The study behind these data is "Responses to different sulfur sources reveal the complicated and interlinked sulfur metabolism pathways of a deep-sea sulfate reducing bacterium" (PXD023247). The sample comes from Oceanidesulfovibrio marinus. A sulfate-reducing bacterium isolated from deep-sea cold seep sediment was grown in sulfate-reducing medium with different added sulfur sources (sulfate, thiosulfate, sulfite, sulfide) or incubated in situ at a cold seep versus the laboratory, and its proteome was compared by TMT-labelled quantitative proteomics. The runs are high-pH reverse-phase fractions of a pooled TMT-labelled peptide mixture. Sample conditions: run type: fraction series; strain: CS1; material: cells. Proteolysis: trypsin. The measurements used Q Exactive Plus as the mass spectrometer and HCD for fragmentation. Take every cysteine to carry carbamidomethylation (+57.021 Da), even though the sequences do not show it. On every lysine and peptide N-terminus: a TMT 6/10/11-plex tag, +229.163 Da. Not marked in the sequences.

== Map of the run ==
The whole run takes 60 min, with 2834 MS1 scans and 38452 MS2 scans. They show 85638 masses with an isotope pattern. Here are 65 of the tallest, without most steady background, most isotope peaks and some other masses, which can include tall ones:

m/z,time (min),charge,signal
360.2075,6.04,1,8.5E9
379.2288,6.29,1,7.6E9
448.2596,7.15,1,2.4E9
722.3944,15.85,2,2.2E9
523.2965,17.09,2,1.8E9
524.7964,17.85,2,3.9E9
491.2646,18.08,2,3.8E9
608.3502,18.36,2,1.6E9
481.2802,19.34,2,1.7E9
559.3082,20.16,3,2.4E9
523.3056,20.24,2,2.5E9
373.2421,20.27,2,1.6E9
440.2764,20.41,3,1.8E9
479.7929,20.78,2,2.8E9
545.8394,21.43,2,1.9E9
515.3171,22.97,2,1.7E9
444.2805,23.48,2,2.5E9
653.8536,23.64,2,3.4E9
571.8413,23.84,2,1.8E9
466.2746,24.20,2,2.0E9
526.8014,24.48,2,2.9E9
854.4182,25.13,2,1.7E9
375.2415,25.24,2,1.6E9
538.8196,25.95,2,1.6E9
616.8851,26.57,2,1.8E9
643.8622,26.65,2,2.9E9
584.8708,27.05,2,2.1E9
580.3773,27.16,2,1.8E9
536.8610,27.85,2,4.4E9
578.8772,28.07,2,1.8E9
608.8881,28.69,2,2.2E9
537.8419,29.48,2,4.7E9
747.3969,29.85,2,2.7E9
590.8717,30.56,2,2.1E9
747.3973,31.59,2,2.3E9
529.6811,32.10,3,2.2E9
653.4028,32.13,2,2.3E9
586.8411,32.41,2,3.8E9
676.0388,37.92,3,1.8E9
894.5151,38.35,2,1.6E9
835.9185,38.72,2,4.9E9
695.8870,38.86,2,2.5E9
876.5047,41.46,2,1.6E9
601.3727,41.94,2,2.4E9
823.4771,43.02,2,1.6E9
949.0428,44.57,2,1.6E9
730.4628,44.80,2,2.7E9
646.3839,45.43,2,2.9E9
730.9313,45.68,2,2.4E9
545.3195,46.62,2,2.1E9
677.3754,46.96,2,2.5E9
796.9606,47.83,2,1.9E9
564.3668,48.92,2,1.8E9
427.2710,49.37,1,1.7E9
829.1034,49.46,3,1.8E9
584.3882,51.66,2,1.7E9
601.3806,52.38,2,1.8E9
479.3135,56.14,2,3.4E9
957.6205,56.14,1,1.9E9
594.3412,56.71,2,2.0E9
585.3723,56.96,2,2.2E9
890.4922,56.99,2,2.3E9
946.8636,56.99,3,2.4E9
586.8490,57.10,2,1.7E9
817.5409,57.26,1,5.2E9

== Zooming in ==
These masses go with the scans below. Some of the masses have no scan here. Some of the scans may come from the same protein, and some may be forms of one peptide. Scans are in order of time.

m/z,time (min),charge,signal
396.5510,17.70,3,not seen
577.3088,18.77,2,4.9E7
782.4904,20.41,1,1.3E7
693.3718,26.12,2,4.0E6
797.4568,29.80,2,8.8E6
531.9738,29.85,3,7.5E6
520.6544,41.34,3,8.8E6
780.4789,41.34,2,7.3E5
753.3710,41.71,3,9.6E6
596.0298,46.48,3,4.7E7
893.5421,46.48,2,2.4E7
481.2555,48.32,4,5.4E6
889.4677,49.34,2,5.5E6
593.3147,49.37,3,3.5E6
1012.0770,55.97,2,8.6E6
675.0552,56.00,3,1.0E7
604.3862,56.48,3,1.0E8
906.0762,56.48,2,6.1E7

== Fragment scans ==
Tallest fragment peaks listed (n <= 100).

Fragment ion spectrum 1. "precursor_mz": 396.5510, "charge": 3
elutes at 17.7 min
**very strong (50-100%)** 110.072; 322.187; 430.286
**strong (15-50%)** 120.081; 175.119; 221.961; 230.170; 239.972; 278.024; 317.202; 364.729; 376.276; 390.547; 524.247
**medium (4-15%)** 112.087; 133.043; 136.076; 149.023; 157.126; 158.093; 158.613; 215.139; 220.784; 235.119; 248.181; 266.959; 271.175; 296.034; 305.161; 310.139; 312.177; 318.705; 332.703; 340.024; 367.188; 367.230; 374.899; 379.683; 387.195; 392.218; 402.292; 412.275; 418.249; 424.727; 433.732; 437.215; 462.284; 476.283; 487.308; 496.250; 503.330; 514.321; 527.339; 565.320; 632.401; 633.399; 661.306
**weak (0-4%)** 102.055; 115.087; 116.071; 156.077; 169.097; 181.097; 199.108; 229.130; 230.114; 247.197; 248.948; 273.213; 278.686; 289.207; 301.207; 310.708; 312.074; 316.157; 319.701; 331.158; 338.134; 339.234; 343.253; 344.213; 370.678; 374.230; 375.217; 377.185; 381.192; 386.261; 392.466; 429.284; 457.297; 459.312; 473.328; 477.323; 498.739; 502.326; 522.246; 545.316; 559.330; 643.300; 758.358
Candidates, best first:
  SLPHSDFR - 99%
Fragment ions:
175.119 y1+
322.187 y2+
437.215 y3+
524.247 y4+
661.306 y5+
331.158 y5++
758.358 y6+
379.683 y6++
317.202 b1+
430.286 b2+
527.339 b3+
332.703 b4++
433.732 b6++
158.093 y1-NH3+
305.161 y2-NH3+
643.300 y5-H2O+
370.678 y6-H2O++
412.275 b2-H2O+
424.727 b6-H2O++
289.207 a1+
402.292 a2+
390.547 prec-H2O+++
235.119 int. PH
110.072 imm H
112.087 imm R-NH3
120.081 imm F
230.170 cleaved tag

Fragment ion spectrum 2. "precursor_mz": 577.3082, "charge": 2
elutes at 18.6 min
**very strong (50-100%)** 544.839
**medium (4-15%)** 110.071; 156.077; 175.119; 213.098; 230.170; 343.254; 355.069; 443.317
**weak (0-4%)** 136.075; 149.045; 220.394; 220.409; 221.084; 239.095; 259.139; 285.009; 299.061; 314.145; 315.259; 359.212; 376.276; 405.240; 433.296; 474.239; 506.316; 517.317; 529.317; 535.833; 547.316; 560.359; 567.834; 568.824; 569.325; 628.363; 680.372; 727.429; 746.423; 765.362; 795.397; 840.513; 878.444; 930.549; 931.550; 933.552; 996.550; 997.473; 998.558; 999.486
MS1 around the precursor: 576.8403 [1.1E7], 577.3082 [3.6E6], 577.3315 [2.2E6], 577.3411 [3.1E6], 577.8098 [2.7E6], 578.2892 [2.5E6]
Candidates, best first:
  EDAYGLTR - 90%
Fragment ions:
175.119 y1+
680.372 y6+
795.397 y7+
359.212 b1+
474.239 b2+
765.362 b5+
878.444 b6+
259.139 y2-NH3+
136.075 imm Y
230.170 cleaved tag

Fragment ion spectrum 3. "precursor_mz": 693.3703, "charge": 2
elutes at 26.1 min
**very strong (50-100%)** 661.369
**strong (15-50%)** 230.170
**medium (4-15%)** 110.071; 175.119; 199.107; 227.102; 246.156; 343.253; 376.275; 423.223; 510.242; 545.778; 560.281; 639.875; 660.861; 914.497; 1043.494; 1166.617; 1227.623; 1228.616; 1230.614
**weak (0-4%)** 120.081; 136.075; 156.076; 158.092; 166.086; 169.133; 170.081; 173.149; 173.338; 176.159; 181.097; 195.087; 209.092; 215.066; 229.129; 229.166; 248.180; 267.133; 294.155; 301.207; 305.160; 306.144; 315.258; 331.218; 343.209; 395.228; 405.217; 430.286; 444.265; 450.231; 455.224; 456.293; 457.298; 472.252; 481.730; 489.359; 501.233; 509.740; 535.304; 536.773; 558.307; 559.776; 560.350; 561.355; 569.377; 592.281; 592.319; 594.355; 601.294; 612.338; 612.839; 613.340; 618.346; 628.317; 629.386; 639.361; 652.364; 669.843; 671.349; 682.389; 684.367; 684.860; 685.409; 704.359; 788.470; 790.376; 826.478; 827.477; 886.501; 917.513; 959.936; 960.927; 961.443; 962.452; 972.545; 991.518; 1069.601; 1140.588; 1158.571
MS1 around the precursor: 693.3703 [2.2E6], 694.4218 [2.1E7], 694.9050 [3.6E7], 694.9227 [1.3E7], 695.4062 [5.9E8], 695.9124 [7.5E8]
Candidates, best first:
  LSGGCPLPEAR - 90%
Fragment ions:
175.119 y1+
246.156 y2+
472.252 y4+
682.389 y6+
1043.494 y10+
343.253 b1+
430.286 b2+
704.359 b5+
914.497 b7+
1140.588 b9+
158.092 y1-NH3+
229.129 y2-NH3+
455.224 y4-NH3+
315.258 a1+
886.501 a7+
684.367 prec-H2O++
684.860 prec-NH3++
230.170 cleaved tag

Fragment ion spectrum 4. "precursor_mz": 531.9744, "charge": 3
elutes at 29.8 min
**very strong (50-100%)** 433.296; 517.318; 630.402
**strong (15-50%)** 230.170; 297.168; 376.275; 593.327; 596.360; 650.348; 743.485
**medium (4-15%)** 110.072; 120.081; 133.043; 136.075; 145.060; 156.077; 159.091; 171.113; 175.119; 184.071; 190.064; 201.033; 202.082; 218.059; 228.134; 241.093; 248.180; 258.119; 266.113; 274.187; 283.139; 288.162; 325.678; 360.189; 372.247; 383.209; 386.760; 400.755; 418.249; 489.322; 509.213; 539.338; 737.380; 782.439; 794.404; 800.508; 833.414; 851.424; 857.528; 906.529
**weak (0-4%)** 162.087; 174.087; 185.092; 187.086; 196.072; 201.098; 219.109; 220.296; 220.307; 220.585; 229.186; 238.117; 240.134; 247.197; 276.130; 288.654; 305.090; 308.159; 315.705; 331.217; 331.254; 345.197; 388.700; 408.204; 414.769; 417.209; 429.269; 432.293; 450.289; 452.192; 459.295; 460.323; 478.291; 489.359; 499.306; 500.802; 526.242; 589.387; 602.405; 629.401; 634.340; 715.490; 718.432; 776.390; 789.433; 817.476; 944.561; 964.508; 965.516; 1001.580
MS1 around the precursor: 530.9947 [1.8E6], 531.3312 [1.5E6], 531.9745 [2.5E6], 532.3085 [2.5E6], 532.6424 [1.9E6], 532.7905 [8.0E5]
Candidates, best first:
  TSVILGGSGCGK - 99%
Fragment ions:
376.275 y1+
433.296 y2+
593.327 y3+
297.168 y3++
650.348 y4+
325.678 y4++
737.380 y5+
794.404 y6+
851.424 y7+
964.508 y8+
331.217 b1+
418.249 b2+
517.318 b3+
630.402 b4+
743.485 b5+
800.508 b6+
857.528 b7+
944.561 b8+
1001.580 b9+
288.654 y3-NH3++
360.189 y5-H2O++
776.390 y6-H2O+
388.700 y6-H2O++
833.414 y7-H2O+
417.209 y7-H2O++
499.306 b3-H2O+
489.322 a3+
602.405 a4+
715.490 a5+
145.060 int. GS
171.113 int. LG
184.071 int. GGS-H2O
190.064 int. GC-CO
202.082 int. GGS
218.059 int. GC
228.134 int. LGG
305.090 int. SGC
133.043 imm C(cam)
230.170 cleaved tag

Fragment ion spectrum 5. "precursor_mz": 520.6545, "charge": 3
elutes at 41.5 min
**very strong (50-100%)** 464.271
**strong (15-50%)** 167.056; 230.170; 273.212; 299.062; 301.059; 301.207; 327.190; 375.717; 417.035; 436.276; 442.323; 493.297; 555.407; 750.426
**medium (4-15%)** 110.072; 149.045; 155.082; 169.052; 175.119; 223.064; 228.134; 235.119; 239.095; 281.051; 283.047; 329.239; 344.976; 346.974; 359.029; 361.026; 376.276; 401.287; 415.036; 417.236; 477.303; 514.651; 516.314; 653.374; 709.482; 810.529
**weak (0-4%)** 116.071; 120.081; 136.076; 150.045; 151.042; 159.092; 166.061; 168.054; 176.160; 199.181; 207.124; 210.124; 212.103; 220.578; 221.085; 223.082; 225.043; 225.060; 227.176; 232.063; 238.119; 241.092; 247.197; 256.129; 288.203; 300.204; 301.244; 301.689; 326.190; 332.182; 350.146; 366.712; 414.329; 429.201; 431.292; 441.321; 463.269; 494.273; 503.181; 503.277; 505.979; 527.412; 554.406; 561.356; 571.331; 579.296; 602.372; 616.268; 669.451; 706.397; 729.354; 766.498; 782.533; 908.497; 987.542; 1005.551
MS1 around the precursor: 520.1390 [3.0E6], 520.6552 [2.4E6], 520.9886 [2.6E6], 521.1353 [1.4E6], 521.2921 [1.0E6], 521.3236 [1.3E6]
Candidates, best first:
  VLIPGTPHDLLR - 99%
Fragment ions:
175.119 y1+
288.203 y2+
401.287 y3+
516.314 y4+
653.374 y5+
327.190 y5++
750.426 y6+
375.717 y6++
908.497 y8+
1005.551 y9+
503.277 y9++
329.239 b1+
442.323 b2+
555.407 b3+
709.482 b5+
810.529 b6+
366.712 y6-H2O++
417.236 y7-H2O++
987.542 y9-H2O+
494.273 y9-H2O++
571.331 b9-H2O++
301.244 a1+
414.329 a2+
527.412 a3+
782.533 a6+
514.651 prec-H2O+++
238.119 int. PGT-H2O
256.129 int. PGT
350.146 int. PHD
110.072 imm H
230.170 cleaved tag

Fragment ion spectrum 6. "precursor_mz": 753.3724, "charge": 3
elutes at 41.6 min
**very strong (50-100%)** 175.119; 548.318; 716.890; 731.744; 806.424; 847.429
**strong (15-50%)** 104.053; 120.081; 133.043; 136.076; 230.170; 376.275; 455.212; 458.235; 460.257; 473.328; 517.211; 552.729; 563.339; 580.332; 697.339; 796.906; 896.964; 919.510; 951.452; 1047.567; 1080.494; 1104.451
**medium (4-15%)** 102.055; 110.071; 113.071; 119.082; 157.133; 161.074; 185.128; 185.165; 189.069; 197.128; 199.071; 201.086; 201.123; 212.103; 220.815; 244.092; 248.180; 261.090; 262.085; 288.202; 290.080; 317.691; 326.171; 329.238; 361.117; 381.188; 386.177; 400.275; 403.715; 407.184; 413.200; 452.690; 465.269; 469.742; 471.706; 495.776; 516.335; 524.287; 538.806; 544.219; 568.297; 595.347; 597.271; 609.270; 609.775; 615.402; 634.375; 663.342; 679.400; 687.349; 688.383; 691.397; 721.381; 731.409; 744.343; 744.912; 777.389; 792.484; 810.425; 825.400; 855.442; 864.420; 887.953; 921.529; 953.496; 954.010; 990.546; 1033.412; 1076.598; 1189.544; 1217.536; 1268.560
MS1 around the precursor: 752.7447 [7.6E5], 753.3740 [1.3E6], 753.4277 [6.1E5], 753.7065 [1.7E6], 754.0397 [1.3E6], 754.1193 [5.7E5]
Candidates, best first:
  VAYAGDLAGMESSNDPYLR - 99%
Fragment ions:
175.119 y1+
288.202 y2+
548.318 y4+
663.342 y5+
777.389 y6+
864.420 y7+
951.452 y8+
1080.494 y9+
1268.560 y11+
329.238 b1+
400.275 b2+
563.339 b3+
634.375 b4+
691.397 b5+
806.424 b6+
919.510 b7+
990.546 b8+
1047.567 b9+
597.271 y10-H2O++
244.092 int. AGD
102.055 imm E
104.053 imm M
136.076 imm Y
230.170 cleaved tag

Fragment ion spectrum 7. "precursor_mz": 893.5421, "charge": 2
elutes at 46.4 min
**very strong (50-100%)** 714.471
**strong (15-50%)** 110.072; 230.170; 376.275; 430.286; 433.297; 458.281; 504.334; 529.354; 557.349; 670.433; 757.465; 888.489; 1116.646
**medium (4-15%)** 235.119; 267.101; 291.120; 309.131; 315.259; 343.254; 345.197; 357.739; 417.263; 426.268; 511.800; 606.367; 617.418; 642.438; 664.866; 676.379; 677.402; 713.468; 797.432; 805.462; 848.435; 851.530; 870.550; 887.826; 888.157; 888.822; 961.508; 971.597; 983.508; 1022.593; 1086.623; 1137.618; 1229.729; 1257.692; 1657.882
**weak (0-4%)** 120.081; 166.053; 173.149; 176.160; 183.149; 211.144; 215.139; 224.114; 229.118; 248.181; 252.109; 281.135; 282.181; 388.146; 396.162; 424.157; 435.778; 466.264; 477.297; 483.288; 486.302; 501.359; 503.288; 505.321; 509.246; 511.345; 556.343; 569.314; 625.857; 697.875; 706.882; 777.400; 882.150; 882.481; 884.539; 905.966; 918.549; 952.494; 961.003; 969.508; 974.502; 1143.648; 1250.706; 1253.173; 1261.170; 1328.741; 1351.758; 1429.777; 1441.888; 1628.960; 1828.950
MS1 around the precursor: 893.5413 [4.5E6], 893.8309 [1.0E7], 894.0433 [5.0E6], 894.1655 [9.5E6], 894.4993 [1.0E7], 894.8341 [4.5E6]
Candidates, best first:
  DLVIPTIQATEK - 99%
Fragment ions:
376.275 y1+
505.321 y2+
606.367 y3+
677.402 y4+
805.462 y5+
918.549 y6+
1116.646 y8+
1229.729 y9+
1441.888 y11+
345.197 b1+
458.281 b2+
557.349 b3+
670.433 b4+
430.286 a2+
529.354 a3+
642.438 a4+
884.539 prec-H2O++
230.170 cleaved tag

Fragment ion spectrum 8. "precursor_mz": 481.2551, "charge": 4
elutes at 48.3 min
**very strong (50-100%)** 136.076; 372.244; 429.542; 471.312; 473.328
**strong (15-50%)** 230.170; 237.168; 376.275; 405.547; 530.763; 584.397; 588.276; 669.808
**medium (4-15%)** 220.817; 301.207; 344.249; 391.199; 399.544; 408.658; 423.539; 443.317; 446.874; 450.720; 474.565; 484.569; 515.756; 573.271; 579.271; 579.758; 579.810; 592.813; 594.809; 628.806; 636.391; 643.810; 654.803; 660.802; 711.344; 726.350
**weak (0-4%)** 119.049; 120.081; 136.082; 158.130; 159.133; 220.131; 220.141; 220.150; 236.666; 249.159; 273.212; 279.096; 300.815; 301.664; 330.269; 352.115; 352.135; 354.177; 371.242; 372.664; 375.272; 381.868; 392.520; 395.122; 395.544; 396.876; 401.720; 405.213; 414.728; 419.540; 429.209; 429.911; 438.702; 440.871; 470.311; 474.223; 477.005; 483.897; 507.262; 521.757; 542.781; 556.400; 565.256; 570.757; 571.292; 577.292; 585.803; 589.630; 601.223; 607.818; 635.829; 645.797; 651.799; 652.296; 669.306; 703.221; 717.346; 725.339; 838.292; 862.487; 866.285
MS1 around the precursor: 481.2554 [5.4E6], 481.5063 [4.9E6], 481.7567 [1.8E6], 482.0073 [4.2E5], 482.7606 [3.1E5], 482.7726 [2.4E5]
Candidates, best first: unidentified

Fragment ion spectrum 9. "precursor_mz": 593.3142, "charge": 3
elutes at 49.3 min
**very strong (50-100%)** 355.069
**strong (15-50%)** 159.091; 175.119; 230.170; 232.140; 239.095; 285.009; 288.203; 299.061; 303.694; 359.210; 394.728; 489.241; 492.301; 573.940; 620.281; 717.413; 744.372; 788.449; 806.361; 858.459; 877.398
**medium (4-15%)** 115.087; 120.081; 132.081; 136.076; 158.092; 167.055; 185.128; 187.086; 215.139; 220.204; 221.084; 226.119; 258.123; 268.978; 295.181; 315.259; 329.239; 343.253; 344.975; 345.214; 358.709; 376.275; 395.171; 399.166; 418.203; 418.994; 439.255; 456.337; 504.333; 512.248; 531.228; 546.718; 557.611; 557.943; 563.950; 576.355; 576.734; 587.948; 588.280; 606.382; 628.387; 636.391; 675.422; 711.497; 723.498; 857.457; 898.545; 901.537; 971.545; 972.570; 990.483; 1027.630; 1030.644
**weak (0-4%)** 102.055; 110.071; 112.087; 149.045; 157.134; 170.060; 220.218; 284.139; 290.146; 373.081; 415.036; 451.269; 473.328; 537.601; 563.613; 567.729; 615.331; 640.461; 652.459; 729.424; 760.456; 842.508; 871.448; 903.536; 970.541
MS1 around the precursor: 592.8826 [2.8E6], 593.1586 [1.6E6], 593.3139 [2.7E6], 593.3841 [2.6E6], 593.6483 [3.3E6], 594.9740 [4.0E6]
Candidates, best first:
  VYPQALAWMAQDR - 99%
Fragment ions:
175.119 y1+
290.146 y2+
418.203 y3+
489.241 y4+
620.281 y5+
806.361 y6+
877.398 y7+
990.483 y8+
329.239 b1+
492.301 b2+
717.413 b4+
788.449 b5+
901.537 b6+
972.570 b7+
158.092 y1-NH3+
395.171 y6-NH3++
760.456 a5+
112.087 imm R-NH3
136.076 imm Y
159.091 imm W
230.170 cleaved tag
Likely interfering peptide: LIALALEGR [z=2] - y2+ 232.140, b2+ 456.337, b4+ 640.461, b5+ 711.497, y7+ 729.424, y8+ 842.508

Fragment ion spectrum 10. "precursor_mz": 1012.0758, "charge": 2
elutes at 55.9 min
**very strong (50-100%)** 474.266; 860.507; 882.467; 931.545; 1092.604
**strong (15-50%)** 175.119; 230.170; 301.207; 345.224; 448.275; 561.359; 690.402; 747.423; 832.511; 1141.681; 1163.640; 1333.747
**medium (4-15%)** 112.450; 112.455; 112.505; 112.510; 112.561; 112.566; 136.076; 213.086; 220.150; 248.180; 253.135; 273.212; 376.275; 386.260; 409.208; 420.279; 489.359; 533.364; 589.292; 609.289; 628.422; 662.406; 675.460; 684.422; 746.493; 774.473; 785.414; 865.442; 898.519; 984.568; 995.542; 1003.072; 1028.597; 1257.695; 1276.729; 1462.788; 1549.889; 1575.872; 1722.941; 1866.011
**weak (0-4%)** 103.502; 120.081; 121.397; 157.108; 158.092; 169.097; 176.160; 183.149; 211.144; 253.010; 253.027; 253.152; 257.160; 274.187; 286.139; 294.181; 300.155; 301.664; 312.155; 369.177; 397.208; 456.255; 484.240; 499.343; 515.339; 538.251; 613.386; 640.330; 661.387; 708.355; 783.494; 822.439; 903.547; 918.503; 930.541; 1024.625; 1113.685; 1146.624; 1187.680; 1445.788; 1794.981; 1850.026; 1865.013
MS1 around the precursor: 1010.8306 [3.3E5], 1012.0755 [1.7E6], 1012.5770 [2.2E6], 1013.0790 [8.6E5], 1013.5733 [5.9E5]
Candidates, best first:
  AFLEGLAPIPPVDEAVR - 99%
Fragment ions:
175.119 y1+
274.187 y2+
345.224 y3+
474.266 y4+
589.292 y5+
785.414 y7+
882.467 y8+
995.542 y9+
1092.604 y10+
1163.640 y11+
1276.729 y12+
1333.747 y13+
1462.788 y14+
1575.872 y15+
1722.941 y16+
301.207 b1+
448.275 b2+
561.359 b3+
690.402 b4+
747.423 b5+
860.507 b6+
931.545 b7+
1028.597 b8+
1141.681 b9+
1549.889 b13+
157.108 y1-H2O+
158.092 y1-NH3+
257.160 y2-NH3+
456.255 y4-H2O+
865.442 y8-NH3+
1146.624 y11-NH3+
273.212 a1+
420.279 a2+
533.364 a3+
662.406 a4+
832.511 a6+
903.547 a7+
1113.685 a9+
1003.072 prec-H2O++
169.097 int. AP
183.149 int. PI-CO
211.144 int. PI
294.181 int. PPV
300.155 int. LEG
312.155 int. PVD
409.208 int. PPVD
538.251 int. PPVDE
609.289 int. PPVDEA
120.081 imm F
230.170 cleaved tag

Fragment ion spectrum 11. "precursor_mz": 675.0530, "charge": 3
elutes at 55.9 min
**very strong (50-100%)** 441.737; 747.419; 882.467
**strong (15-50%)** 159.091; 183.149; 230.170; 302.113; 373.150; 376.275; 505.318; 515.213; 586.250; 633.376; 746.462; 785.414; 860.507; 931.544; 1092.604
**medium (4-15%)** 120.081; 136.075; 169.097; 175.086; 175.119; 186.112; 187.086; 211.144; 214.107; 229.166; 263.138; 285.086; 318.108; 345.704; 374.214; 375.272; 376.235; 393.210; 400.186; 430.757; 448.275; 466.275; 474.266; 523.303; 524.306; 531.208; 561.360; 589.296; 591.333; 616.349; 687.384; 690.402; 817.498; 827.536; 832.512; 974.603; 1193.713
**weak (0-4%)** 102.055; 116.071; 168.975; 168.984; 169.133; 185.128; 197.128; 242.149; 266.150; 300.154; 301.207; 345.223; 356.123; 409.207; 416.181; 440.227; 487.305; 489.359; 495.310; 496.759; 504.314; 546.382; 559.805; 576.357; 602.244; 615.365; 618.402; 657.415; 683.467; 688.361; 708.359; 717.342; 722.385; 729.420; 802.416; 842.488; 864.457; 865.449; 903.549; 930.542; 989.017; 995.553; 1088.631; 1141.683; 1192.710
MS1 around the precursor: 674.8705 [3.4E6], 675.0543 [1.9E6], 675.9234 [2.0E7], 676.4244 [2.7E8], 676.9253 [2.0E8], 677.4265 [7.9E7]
Same neutral mass as scan 10, in a different charge state and at about the same time. Recurring here: scan 10's y1+, y3+, y4+, y5+, y7+, y8+, y9+ and y10+.
Candidates, best first:
  AFLEGLAPIPPVDEAVR - 99%
Fragment ions:
175.119 y1+
345.223 y3+
474.266 y4+
589.296 y5+
688.361 y6+
785.414 y7+
393.210 y7++
882.467 y8+
441.737 y8++
995.553 y9+
1092.604 y10+
301.207 b1+
448.275 b2+
561.360 b3+
690.402 b4+
747.419 b5+
860.507 b6+
931.544 b7+
1141.683 b9+
864.457 y8-H2O+
865.449 y8-NH3+
832.512 a6+
903.549 a7+
242.149 int. GLA
300.154 int. LEG
409.207 int. PPVD
504.314 int. PIPPV
102.055 imm E
120.081 imm F
230.170 cleaved tag

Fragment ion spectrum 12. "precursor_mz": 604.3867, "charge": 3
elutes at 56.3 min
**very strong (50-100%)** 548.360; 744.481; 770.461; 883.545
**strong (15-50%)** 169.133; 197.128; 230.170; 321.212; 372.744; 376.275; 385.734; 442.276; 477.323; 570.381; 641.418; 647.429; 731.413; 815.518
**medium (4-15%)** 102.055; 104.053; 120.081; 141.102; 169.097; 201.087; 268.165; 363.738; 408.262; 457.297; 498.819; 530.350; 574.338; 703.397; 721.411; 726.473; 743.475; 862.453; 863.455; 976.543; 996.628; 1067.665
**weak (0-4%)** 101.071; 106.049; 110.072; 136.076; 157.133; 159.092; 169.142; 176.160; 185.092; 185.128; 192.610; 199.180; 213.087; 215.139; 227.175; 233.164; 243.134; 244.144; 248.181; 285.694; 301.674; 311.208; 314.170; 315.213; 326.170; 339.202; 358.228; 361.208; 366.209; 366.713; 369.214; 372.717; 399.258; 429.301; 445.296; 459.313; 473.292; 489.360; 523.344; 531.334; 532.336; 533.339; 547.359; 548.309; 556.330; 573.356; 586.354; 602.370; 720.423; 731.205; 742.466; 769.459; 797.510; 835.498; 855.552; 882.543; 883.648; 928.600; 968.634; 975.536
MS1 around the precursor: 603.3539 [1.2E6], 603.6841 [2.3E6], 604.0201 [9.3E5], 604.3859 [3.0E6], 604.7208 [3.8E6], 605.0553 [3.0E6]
Candidates, best first:
  GAVLAELIAPVATK - 99%
Fragment ions:
376.275 y1+
477.323 y2+
548.360 y3+
647.429 y4+
744.481 y5+
372.744 y5++
815.518 y6+
408.262 y6++
928.600 y7+
358.228 b2+
457.297 b3+
570.381 b4+
641.418 b5+
770.461 b6+
883.545 b7+
996.628 b8+
1067.665 b9+
459.313 y2-H2O+
530.350 y3-H2O+
531.334 y3-NH3+
315.213 y4-H2O++
726.473 y5-H2O+
363.738 y5-H2O++
797.510 y6-H2O+
399.258 y6-H2O++
429.301 a3+
742.466 a6+
855.552 a7+
968.634 a8+
141.102 int. AP-CO
157.133 int. LA-CO
169.097 int. AP
169.133 int. PV-CO
185.128 int. LA
197.128 int. PV
199.180 int. LI-CO
201.087 int. AE
215.139 int. EL-CO
227.175 int. LI
243.134 int. EL
268.165 int. APV
314.170 int. LAE
339.202 int. APVA
369.214 int. PVAT
102.055 imm E
230.170 cleaved tag

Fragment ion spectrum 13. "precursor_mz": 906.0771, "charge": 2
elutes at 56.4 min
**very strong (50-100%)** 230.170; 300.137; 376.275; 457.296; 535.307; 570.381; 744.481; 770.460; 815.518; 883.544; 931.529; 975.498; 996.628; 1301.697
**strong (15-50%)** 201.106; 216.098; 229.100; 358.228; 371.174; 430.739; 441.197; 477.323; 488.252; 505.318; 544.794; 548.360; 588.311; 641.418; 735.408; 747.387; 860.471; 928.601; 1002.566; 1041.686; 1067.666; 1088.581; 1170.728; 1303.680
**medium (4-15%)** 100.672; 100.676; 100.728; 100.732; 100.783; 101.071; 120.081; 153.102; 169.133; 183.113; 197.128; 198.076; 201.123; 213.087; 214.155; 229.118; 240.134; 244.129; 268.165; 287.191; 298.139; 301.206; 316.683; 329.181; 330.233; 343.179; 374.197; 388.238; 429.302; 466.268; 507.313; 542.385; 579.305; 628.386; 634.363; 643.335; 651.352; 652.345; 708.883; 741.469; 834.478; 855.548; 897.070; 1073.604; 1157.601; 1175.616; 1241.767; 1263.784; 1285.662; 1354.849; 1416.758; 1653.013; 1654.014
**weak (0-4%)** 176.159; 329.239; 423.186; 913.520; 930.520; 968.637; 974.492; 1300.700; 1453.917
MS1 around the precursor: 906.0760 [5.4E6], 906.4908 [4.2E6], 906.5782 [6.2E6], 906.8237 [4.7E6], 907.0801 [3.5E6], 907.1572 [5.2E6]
Same neutral mass as scan 12, in a different charge state and at about the same time. The peaks in common include that scan's b8+, b9+, y1+, y2+, y3+, y5+, y6+ and y7+.
Candidates, best first:
  GAVLAELIAPVATK - 99%
Fragment ions:
376.275 y1+
477.323 y2+
548.360 y3+
744.481 y5+
815.518 y6+
928.601 y7+
1041.686 y8+
1170.728 y9+
1241.767 y10+
1354.849 y11+
1453.917 y12+
287.191 b1+
358.228 b2+
457.296 b3+
570.381 b4+
641.418 b5+
770.460 b6+
883.544 b7+
996.628 b8+
1067.666 b9+
1263.784 b11+
330.233 a2+
429.302 a3+
542.385 a4+
855.548 a7+
968.637 a8+
897.070 prec-H2O++
268.165 int. APV
230.170 cleaved tag
Likely interfering peptide: ASFPDLDLSQIPMAAPVTEEK [z=3] - b2+ 388.238, y2+ 505.318, b3+ 535.307, y3+ 634.363, y4+ 735.408, b5+ 747.387, y5+ 834.478, b6+ 860.471, y6+ 931.529, b7+ 975.498, y7+ 1002.566, y8+ 1073.604, b8+ 1088.581, b9+ 1175.616, y10+ 1301.697, b10+ 1303.680, b11+ 1416.758

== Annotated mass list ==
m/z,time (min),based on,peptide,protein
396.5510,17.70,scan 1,SLPHSDFR,ABC transporter ATP-binding protein (A0A6P1ZIR2)
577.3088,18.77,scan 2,EDAYGLTR,purN
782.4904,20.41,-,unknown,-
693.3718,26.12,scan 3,LSGGCPLPEAR,miaA
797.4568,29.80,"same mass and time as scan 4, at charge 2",TSVILGGSGCGK,ABC transporter ATP-binding protein (A0A6P1ZIR2)
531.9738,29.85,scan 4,TSVILGGSGCGK,ABC transporter ATP-binding protein (A0A6P1ZIR2)
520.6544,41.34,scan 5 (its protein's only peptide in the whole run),VLIPGTPHDLLR,Glycosyl transferase family 1 (A0ABX6NM32) (rests on one peptide)
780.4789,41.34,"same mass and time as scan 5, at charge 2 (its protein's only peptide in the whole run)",VLIPGTPHDLLR,Glycosyl transferase family 1 (A0ABX6NM32) (rests on one peptide)
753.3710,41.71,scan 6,VAYAGDLAGMESSNDPYLR,ABC transporter ATP-binding protein (A0A6P1ZIR2)
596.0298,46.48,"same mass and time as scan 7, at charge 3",DLVIPTIQATEK,PTS sugar transporter subunit IIA (A0A6P1ZDZ3)
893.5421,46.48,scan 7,DLVIPTIQATEK,PTS sugar transporter subunit IIA (A0A6P1ZDZ3)
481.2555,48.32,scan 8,unknown,-
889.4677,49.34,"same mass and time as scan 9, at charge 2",VYPQALAWMAQDR,purN
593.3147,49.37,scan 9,VYPQALAWMAQDR,purN
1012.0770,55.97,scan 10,AFLEGLAPIPPVDEAVR,miaA
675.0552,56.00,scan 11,AFLEGLAPIPPVDEAVR,miaA
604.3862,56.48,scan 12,GAVLAELIAPVATK,PTS sugar transporter subunit IIA (A0A6P1ZDZ3)
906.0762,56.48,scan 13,GAVLAELIAPVATK,PTS sugar transporter subunit IIA (A0A6P1ZDZ3)

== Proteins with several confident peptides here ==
- Scans 1, 4 and 6: 3 peptides of ABC transporter ATP-binding protein (DQK91_08290, A0A6P1ZIR2). These scans cover residues 33-44, 71-78 and 220-238 of its 252 residues.
- Scans 2 and 9: 2 peptides of Phosphoribosylglycinamide formyltransferase (purN, A0A6P1ZHU8). These scans cover residues 38-45 and 176-188 of its 226 residues.
- Scans 3, 10 and 11: 2 peptides of tRNA dimethylallyltransferase (miaA, A0ABX6NAD7). These scans cover residues 108-124 and 250-260 of its 306 residues.
- Scans 7, 12 and 13: 2 peptides of PTS sugar transporter subunit IIA (DQK91_20895, A0A6P1ZDZ3). These scans cover residues 10-35 of its 149 residues.